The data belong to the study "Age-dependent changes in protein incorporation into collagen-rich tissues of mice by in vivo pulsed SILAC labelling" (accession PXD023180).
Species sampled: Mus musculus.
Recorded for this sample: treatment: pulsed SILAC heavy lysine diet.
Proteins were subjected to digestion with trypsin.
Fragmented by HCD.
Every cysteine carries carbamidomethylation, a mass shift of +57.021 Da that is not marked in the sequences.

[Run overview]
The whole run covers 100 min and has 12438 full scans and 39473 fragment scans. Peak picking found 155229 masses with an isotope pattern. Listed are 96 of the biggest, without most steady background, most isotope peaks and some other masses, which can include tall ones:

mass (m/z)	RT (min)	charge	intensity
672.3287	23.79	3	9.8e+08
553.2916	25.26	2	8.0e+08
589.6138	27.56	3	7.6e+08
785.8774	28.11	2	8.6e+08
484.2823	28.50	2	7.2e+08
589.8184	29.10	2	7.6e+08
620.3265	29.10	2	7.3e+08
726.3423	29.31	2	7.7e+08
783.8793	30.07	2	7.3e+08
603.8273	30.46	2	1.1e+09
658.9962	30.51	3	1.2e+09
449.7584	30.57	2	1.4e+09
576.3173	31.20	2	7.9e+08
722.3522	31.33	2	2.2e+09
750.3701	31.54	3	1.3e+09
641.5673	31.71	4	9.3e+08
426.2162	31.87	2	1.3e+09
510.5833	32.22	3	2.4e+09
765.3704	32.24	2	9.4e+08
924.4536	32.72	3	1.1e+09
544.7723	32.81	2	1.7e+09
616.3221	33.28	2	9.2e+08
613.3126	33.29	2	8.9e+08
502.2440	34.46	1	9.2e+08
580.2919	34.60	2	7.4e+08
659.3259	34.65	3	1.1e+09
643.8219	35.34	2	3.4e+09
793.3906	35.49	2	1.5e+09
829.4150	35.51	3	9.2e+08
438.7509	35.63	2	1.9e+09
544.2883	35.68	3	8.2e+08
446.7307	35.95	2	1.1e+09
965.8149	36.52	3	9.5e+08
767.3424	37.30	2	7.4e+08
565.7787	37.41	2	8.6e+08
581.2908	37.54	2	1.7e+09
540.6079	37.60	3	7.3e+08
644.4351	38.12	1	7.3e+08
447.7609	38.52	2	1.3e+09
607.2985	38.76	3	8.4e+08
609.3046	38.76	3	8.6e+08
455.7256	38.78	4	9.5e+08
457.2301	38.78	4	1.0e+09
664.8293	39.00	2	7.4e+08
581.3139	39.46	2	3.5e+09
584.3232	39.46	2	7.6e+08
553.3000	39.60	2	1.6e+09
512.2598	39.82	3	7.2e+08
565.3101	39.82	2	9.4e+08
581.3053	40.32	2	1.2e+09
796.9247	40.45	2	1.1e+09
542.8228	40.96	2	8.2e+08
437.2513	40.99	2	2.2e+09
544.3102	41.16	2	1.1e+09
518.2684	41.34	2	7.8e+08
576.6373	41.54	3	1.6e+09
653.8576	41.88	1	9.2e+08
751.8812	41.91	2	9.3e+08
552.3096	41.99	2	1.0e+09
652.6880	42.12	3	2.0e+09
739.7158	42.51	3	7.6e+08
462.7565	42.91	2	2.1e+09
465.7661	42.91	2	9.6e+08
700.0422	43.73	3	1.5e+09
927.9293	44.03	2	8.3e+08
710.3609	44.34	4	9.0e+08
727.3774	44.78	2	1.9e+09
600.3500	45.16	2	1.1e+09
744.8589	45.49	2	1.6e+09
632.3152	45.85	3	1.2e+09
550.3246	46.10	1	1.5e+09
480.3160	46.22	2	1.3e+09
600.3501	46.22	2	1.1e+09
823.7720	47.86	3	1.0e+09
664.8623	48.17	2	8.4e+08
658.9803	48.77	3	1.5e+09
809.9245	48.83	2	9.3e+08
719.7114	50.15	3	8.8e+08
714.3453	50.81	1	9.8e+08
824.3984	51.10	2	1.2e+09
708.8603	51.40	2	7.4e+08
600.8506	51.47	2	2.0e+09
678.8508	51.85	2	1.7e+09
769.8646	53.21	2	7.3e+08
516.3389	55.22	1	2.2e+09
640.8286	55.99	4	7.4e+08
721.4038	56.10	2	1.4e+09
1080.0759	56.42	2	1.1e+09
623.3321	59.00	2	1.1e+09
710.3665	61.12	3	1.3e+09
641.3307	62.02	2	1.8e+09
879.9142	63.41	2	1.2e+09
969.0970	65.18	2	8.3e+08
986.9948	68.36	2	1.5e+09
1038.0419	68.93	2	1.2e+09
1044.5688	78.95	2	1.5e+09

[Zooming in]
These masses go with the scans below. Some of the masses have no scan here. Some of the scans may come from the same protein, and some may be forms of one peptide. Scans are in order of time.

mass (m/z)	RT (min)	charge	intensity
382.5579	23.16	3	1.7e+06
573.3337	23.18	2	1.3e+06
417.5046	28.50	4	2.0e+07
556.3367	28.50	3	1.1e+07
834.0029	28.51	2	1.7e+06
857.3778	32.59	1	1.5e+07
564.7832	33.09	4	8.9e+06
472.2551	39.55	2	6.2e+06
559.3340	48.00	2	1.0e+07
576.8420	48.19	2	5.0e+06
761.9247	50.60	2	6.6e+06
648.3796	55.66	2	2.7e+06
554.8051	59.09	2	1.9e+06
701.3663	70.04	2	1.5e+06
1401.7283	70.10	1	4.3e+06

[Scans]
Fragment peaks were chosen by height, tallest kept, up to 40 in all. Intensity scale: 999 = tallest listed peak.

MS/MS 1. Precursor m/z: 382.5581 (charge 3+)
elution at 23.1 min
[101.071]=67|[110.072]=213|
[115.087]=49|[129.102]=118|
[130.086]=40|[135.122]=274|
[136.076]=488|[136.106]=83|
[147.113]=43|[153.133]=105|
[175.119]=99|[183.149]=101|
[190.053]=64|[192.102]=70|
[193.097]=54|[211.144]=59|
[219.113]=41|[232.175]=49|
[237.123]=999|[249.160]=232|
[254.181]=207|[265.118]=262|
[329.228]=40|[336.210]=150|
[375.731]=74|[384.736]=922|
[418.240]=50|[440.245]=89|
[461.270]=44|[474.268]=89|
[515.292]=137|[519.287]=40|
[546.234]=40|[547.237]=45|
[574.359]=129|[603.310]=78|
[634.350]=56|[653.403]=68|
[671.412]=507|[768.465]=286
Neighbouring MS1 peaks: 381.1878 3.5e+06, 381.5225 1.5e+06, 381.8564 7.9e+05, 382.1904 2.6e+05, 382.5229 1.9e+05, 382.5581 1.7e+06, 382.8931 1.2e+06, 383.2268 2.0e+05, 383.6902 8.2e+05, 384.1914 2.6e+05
Peak identities:
| m/z | ion |
|---|---|
| 135.122 | y1-H2O |
| 136.076 | imm Y |
| 136.106 | y1-NH3 |
| 153.133 | y1 |
| 183.149 | internal-IP-CO |
| 211.144 | internal-IP |
| 232.175 | internal-PK[Label:13C(6)] |
| 237.123 | a2 |
| 254.181 | y2 |
| 265.118 | b2 |
| 329.228 | internal-PPK[Label:13C(6)] |
| 336.210 | y6++ |
| 375.731 | y7-H2O++ |
| 384.736 | y7++ |
| 418.240 | internal-PK[Label:13C(6)]GE |
| 440.245 | y4 |
| 515.292 | internal-PPK[Label:13C(6)]GE |
| 519.287 | internal-PK[Label:13C(6)]GET |
| 574.359 | y5 |
| 653.403 | y6-H2O |
| 671.412 | y6 |
| 768.465 | y7 |
First choice: TYIPPK[Label:13C(6)]GETK[Label:13C(6)] [secure, 99%]

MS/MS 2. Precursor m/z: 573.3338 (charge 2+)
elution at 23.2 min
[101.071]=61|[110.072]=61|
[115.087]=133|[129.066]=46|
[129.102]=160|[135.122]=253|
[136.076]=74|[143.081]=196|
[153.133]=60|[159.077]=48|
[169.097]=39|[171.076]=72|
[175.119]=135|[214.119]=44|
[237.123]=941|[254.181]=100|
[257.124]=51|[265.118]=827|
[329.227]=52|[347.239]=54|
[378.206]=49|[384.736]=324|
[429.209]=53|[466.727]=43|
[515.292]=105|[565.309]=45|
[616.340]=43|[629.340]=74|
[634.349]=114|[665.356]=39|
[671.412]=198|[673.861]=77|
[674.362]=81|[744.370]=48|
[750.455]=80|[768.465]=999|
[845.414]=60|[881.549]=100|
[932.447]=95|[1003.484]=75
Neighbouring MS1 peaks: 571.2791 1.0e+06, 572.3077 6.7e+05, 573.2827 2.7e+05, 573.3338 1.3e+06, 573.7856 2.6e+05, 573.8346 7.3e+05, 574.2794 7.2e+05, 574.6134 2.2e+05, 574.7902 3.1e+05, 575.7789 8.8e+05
Same neutral mass as scan 1, at another charge and at about the same time. Recurring here: that scan's b2, y1, y2, y6, y7 and y7++.
Peak identities:
| m/z | ion |
|---|---|
| 135.122 | y1-H2O |
| 136.076 | imm Y |
| 153.133 | y1 |
| 237.123 | a2 |
| 254.181 | y2 |
| 265.118 | b2 |
| 329.227 | internal-PPK[Label:13C(6)] |
| 378.206 | b3 |
| 384.736 | y7++ |
| 515.292 | internal-PPK[Label:13C(6)]GE |
| 616.340 | internal-PPK[Label:13C(6)]GET |
| 671.412 | y6 |
| 750.455 | y7-H2O |
| 768.465 | y7 |
| 881.549 | y8 |
First choice: TYIPPK[Label:13C(6)]GETK[Label:13C(6)] [secure, 99%]

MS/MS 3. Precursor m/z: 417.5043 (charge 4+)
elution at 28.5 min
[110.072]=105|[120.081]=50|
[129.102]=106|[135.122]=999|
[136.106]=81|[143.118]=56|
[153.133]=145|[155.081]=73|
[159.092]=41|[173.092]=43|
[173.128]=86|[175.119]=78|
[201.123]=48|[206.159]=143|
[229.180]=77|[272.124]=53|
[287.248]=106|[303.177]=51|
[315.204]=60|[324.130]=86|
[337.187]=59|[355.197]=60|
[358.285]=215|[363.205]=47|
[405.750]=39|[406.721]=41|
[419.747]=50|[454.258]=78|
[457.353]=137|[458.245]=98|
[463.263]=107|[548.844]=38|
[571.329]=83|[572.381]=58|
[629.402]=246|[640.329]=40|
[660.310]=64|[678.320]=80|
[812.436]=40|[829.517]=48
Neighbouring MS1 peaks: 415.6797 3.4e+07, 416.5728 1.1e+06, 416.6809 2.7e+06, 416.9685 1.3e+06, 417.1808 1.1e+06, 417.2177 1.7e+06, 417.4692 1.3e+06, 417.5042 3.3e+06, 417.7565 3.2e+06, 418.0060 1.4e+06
Peak identities:
| m/z | ion |
|---|---|
| 110.072 | imm H |
| 135.122 | y1-H2O |
| 136.106 | y1-NH3 |
| 153.133 | y1 |
| 155.081 | internal-PG |
| 173.128 | internal-LS-CO |
| 201.123 | internal-LS |
| 206.159 | internal-AK[Label:13C(6)] |
| 229.180 | y4++ |
| 272.124 | internal-GDV |
| 287.248 | y2 |
| 315.204 | y6++ |
| 324.130 | internal-GEH |
| 355.197 | internal-PGLS |
| 358.285 | y3 |
| 363.205 | b7++ |
| 419.747 | b8++ |
| 454.258 | b9-H2O++ |
| 457.353 | y4 |
| 458.245 | internal-K[Label:13C(6)]GEH |
| 463.263 | b9++ |
| 548.844 | y11++ |
| 571.329 | b5 |
| 572.381 | y5 |
| 629.402 | y6 |
| 829.517 | y8 |
First choice: IK[Label:13C(6)]GEHPGLSIGDVAK[Label:13C(6)]K[Label:13C(6)] [secure, 99%]

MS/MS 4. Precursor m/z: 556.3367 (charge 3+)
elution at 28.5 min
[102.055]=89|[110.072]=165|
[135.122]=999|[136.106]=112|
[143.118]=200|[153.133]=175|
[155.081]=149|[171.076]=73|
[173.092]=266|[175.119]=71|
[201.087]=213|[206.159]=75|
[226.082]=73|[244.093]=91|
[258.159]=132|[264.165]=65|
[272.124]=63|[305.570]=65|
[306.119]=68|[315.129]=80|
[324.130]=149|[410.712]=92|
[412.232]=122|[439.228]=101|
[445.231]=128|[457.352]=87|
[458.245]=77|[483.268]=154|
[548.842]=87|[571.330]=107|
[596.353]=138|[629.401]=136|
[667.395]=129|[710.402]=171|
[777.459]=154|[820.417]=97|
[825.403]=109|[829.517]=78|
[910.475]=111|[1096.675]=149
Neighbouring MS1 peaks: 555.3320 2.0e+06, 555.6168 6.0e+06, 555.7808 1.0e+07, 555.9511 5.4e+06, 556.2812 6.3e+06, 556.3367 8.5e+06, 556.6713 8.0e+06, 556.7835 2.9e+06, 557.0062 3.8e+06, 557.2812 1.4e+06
The same neutral mass as scan 3, at another charge and at about the same time. Recurring here: that scan's b5, y1, y4, y6, y8 and y11++.
Peak identities:
| m/z | ion |
|---|---|
| 102.055 | imm E |
| 110.072 | imm H |
| 135.122 | y1-H2O |
| 136.106 | y1-NH3 |
| 153.133 | y1 |
| 272.124 | internal-GDV |
| 306.119 | internal-GEH-H2O |
| 324.130 | internal-GEH |
| 457.352 | y4 |
| 458.245 | internal-K[Label:13C(6)]GEH |
| 548.842 | y11++ |
| 571.330 | b5 |
| 629.401 | y6 |
| 710.402 | y14++ |
| 777.459 | y15++ |
| 829.517 | y8 |
| 1096.675 | y11 |
First choice: IK[Label:13C(6)]GEHPGLSIGDVAK[Label:13C(6)]K[Label:13C(6)] [probable, 90%]

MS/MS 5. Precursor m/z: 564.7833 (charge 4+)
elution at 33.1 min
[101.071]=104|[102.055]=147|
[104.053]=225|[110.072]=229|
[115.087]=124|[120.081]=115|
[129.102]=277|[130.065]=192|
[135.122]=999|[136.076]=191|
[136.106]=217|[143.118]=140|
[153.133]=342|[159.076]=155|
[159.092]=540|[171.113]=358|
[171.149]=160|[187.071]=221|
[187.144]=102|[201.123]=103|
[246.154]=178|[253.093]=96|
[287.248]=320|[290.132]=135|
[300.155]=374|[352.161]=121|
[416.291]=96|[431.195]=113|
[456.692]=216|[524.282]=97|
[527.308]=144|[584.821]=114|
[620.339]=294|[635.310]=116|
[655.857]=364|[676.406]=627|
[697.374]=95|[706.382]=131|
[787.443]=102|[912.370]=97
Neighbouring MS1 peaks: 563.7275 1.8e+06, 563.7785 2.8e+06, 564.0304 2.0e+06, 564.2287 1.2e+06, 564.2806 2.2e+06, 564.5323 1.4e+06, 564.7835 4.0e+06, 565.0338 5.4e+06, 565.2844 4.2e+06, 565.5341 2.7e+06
Peak identities:
| m/z | ion |
|---|---|
| 101.071 | imm Q |
| 102.055 | imm E |
| 104.053 | imm M |
| 135.122 | y1-H2O |
| 136.076 | imm Y |
| 136.106 | y1-NH3 |
| 143.118 | a2 |
| 153.133 | y1 |
| 159.076 | internal-GE-CO |
| 159.092 | imm W |
| 171.113 | b2 |
| 187.071 | internal-GE |
| 287.248 | y2 |
| 300.155 | b3 |
| 416.291 | y3 |
| 431.195 | b4 |
| 524.282 | internal-PYEK[Label:13C(6)] |
| 527.308 | y8++ |
| 584.821 | y9++ |
| 620.339 | y10++ |
| 655.857 | y11++ |
| 676.406 | y5 |
| 697.374 | y12-H2O++ |
| 706.382 | y12++ |
| 787.443 | y6-NH3 |
First choice: LGEMWNNTAADDK[Label:13C(6)]QPYEK[Label:13C(6)]K[Label:13C(6)] [secure, 99%]

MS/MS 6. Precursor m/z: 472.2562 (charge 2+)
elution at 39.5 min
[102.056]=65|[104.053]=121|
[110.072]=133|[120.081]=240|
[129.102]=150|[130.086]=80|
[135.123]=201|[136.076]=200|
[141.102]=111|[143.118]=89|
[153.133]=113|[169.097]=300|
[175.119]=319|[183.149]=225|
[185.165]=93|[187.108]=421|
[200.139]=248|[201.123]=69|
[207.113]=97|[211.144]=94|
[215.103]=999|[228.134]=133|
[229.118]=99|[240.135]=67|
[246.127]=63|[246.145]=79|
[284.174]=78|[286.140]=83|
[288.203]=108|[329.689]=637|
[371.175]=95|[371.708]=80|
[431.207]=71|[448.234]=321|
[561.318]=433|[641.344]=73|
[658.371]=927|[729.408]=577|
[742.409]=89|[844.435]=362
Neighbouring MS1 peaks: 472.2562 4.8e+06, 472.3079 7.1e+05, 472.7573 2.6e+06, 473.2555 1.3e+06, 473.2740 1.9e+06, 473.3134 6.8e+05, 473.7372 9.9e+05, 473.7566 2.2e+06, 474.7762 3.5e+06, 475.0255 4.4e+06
Peak identities:
| m/z | ion |
|---|---|
| 141.102 | internal-AP-CO |
| 169.097 | internal-AP |
| 175.119 | y1 |
| 183.149 | internal-PL-CO |
| 187.108 | a2 |
| 211.144 | internal-PL |
| 215.103 | b2 |
| 286.140 | b3 |
| 288.203 | y2 |
| 329.689 | y5++ |
| 371.175 | internal-PLC |
| 431.207 | y3-NH3 |
| 448.234 | y3 |
| 561.318 | y4 |
| 641.344 | y5-NH3 |
| 658.371 | y5 |
| 729.408 | y6 |
| 844.435 | y7 |
First choice: VDAPLCLR [secure, 99%]

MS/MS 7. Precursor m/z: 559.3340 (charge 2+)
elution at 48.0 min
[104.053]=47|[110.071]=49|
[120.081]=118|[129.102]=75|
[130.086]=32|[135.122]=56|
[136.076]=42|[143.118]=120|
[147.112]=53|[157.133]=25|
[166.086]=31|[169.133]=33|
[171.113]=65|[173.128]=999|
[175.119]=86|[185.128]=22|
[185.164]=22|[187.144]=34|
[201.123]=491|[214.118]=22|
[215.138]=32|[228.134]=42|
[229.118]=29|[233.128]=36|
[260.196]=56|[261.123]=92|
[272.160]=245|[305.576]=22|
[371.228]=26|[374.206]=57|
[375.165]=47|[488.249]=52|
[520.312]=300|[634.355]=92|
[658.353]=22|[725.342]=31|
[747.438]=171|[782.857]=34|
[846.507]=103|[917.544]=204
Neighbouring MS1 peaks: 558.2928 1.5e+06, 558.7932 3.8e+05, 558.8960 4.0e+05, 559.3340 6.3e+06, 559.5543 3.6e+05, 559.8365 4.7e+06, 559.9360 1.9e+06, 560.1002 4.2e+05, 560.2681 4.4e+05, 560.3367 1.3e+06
Peak identities:
| m/z | ion |
|---|---|
| 129.102 | y1-H2O |
| 130.086 | y1-NH3 |
| 136.076 | imm Y |
| 143.118 | internal-AV-CO |
| 147.112 | y1 |
| 157.133 | internal-LA-CO |
| 171.113 | internal-AV |
| 173.128 | a2 |
| 185.128 | internal-LA |
| 201.123 | b2 |
| 228.134 | internal-LN |
| 233.128 | internal-PY-CO |
| 260.196 | y2 |
| 261.123 | internal-PY |
| 272.160 | b3 |
| 371.228 | b4 |
| 374.206 | internal-PYI |
| 375.165 | internal-NPY |
| 488.249 | internal-LNPY |
| 520.312 | y4 |
| 634.355 | y5 |
| 747.438 | y6 |
| 846.507 | y7 |
| 917.544 | y8 |
First choice: SLAVLNPYIK [secure, 99%]

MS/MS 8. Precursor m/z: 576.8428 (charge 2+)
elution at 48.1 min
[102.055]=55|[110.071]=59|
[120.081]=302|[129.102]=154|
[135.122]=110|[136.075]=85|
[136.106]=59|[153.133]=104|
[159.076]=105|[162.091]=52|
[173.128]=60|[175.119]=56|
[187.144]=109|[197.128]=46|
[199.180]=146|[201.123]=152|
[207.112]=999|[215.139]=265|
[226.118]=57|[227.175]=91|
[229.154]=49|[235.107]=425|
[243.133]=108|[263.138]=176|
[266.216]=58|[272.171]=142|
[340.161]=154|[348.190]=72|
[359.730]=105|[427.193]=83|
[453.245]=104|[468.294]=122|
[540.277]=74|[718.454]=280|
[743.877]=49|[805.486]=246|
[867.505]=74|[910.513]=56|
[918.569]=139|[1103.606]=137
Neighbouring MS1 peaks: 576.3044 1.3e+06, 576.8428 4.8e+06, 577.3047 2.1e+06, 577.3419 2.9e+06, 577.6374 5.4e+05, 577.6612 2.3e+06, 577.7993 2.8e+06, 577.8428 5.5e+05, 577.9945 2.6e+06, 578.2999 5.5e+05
Peak identities:
| m/z | ion |
|---|---|
| 120.081 | imm F |
| 135.122 | y1-H2O |
| 136.106 | y1-NH3 |
| 153.133 | y1 |
| 173.128 | internal-LS-CO |
| 199.180 | internal-IL-CO |
| 201.123 | internal-LS |
| 207.112 | a2 |
| 227.175 | internal-IL |
| 235.107 | b2 |
| 266.216 | y2 |
| 340.161 | internal-PNQ |
| 348.190 | b3 |
| 359.730 | y6++ |
| 427.193 | internal-SPNQ |
| 453.245 | internal-PNQI |
| 718.454 | y6 |
| 805.486 | y7 |
| 918.569 | y8 |
First choice: SFLSPNQILK[Label:13C(6)] [secure, 99%]

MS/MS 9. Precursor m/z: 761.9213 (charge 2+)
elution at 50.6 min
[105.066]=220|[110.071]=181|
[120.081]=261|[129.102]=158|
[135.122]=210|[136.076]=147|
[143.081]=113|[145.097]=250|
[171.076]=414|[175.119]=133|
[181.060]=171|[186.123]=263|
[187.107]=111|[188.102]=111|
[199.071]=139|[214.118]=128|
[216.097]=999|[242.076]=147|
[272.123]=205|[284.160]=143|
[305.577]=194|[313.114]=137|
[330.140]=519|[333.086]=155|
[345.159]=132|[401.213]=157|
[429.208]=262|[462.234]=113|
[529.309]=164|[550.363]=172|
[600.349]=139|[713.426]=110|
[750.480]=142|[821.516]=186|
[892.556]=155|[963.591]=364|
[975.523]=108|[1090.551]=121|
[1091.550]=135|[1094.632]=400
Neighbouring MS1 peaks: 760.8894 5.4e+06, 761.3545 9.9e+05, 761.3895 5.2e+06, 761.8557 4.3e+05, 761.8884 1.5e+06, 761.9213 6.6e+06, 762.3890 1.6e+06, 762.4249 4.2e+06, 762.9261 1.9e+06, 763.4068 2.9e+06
Peak identities:
| m/z | ion |
|---|---|
| 135.122 | y1-H2O |
| 143.081 | internal-AA |
| 186.123 | internal-NV-CO |
| 188.102 | a2 |
| 199.071 | b2-NH3 |
| 214.118 | internal-NV |
| 216.097 | b2 |
| 313.114 | b3-NH3 |
| 330.140 | b3 |
| 345.159 | internal-NVM |
| 401.213 | a4 |
| 429.208 | b4 |
| 550.363 | y5 |
| 750.480 | y7 |
| 821.516 | y8 |
| 892.556 | y9 |
| 963.591 | y10 |
| 1094.632 | y11 |
First choice: SQNVMAAASIANIVK[Label:13C(6)] [secure, 99%]

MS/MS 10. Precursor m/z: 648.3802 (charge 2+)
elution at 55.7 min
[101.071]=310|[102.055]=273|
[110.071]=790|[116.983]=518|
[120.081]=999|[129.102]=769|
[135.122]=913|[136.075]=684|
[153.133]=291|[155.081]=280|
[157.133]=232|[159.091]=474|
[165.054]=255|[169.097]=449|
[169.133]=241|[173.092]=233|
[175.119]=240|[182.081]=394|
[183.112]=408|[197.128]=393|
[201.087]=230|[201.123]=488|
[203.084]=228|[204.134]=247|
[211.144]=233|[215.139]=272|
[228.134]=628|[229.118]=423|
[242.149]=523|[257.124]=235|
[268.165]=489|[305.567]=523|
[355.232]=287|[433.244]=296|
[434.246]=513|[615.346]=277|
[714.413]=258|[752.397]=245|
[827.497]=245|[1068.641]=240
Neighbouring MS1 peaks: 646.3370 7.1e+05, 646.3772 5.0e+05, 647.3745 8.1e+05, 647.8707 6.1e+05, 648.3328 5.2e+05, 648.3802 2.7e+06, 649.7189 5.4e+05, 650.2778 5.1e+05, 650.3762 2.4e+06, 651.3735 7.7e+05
Peak identities:
| m/z | ion |
|---|---|
| 101.071 | a2 |
| 135.122 | y1-H2O |
| 136.075 | imm Y |
| 153.133 | y1 |
| 228.134 | b3 |
| 615.346 | y5 |
| 714.413 | y6 |
| 827.497 | y7 |
| 1068.641 | y10 |
First choice: GAVGALLVYDIAK[Label:13C(6)] [favoured, 65%]; else none of these [outside chance, 35%]

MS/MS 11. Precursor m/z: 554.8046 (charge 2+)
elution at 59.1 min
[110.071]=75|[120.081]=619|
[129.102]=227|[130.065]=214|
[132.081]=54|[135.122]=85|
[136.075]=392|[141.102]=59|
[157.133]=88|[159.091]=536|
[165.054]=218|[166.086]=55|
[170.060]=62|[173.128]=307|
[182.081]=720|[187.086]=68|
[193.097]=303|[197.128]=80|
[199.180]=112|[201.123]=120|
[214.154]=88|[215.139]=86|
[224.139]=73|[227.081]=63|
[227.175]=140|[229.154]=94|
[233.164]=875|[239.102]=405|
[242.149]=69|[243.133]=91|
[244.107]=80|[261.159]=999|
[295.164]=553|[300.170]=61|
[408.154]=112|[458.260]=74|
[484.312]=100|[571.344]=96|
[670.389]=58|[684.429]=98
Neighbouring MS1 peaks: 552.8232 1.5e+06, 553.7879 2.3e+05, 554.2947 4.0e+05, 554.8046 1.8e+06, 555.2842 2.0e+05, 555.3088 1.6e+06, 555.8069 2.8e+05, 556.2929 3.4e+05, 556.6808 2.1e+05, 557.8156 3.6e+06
Peak identities:
| m/z | ion |
|---|---|
| 136.075 | imm Y |
| 159.091 | imm W |
| 173.128 | a2 |
| 182.081 | y1 |
| 201.123 | b2 |
| 239.102 | y2 |
| 458.260 | b4 |
| 484.312 | internal-LKEL |
| 571.344 | b5 |
| 684.429 | b6 |
First choice: SLKELLWGY [secure, 99%]

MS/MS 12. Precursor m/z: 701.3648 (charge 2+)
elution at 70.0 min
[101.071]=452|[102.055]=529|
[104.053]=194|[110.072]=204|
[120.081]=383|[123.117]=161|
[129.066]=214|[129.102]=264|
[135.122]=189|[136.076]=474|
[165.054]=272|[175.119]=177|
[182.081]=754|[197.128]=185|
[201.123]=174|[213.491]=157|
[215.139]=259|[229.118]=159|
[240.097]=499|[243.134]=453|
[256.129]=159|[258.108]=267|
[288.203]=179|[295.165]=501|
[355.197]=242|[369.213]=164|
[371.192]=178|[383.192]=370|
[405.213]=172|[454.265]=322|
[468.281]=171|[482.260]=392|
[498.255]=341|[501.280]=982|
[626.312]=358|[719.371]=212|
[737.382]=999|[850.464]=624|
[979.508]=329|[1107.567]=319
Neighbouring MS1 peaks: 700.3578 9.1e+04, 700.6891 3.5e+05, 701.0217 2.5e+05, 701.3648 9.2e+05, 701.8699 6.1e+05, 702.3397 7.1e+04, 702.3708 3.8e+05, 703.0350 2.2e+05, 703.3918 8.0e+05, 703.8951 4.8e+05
Peak identities:
| m/z | ion |
|---|---|
| 101.071 | imm Q |
| 102.055 | imm E |
| 136.076 | imm Y |
| 182.081 | y1 |
| 197.128 | b2 |
| 256.129 | internal-PSA |
| 295.165 | y2 |
| 355.197 | internal-GLPS |
| 369.213 | internal-LPSA |
| 371.192 | internal-LEQ |
| 383.192 | internal-PDGL |
| 405.213 | y3-H2O |
| 454.265 | a5 |
| 482.260 | b5 |
| 498.255 | internal-PSALE |
| 626.312 | internal-PSALEQ |
| 719.371 | b8-H2O |
| 737.382 | b8 |
| 850.464 | b9 |
| 979.508 | b10 |
| 1107.567 | b11 |
First choice: VPDGLPSALEQLY [secure, 99%]

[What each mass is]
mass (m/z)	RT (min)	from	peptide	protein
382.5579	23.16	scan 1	TYIPPK[Label:13C(6)]GETK[Label:13C(6)]	Hmgb1
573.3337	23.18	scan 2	TYIPPK[Label:13C(6)]GETK[Label:13C(6)]	Hmgb1
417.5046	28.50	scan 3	IK[Label:13C(6)]GEHPGLSIGDVAK[Label:13C(6)]K[Label:13C(6)]	Hmgb1
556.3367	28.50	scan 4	IK[Label:13C(6)]GEHPGLSIGDVAK[Label:13C(6)]K[Label:13C(6)]	Hmgb1
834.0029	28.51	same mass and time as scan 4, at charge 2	IK[Label:13C(6)]GEHPGLSIGDVAK[Label:13C(6)]K[Label:13C(6)]	Hmgb1
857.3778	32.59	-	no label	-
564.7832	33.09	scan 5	LGEMWNNTAADDK[Label:13C(6)]QPYEK[Label:13C(6)]K[Label:13C(6)]	Hmgb1
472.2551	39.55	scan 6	VDAPLCLR	Fmod
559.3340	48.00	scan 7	SLAVLNPYIK	Atp5po
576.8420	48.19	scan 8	SFLSPNQILK[Label:13C(6)]	Atp5po
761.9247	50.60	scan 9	SQNVMAAASIANIVK[Label:13C(6)]	Tcp1
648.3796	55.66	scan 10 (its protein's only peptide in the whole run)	GAVGALLVYDIAK[Label:13C(6)] (uncertain)	Rab11b (or a close relative), if the peptide is right (rests on one peptide)
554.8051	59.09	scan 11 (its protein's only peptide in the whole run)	SLKELLWGY	Cd36 (rests on one peptide)
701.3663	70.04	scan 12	VPDGLPSALEQLY	Fmod
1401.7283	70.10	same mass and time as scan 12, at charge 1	VPDGLPSALEQLY	Fmod

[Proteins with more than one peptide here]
- Scans 1, 2, 3, 4 and 5: 3 peptides of High mobility group protein B1 (Hmgb1, P63158). These scans cover residues 77-86 and 113-147 of its 215 residues.
- Scans 6 and 12: 2 peptides of Fibromodulin (Fmod, P50608). These scans cover residues 238-250 and 362-369 of its 376 residues.
- Scans 7 and 8: 2 peptides of ATP synthase peripheral stalk subunit OSCP, mitochondrial (Atp5po, Q9DB20). These scans cover residues 75-84 and 163-172 of its 213 residues.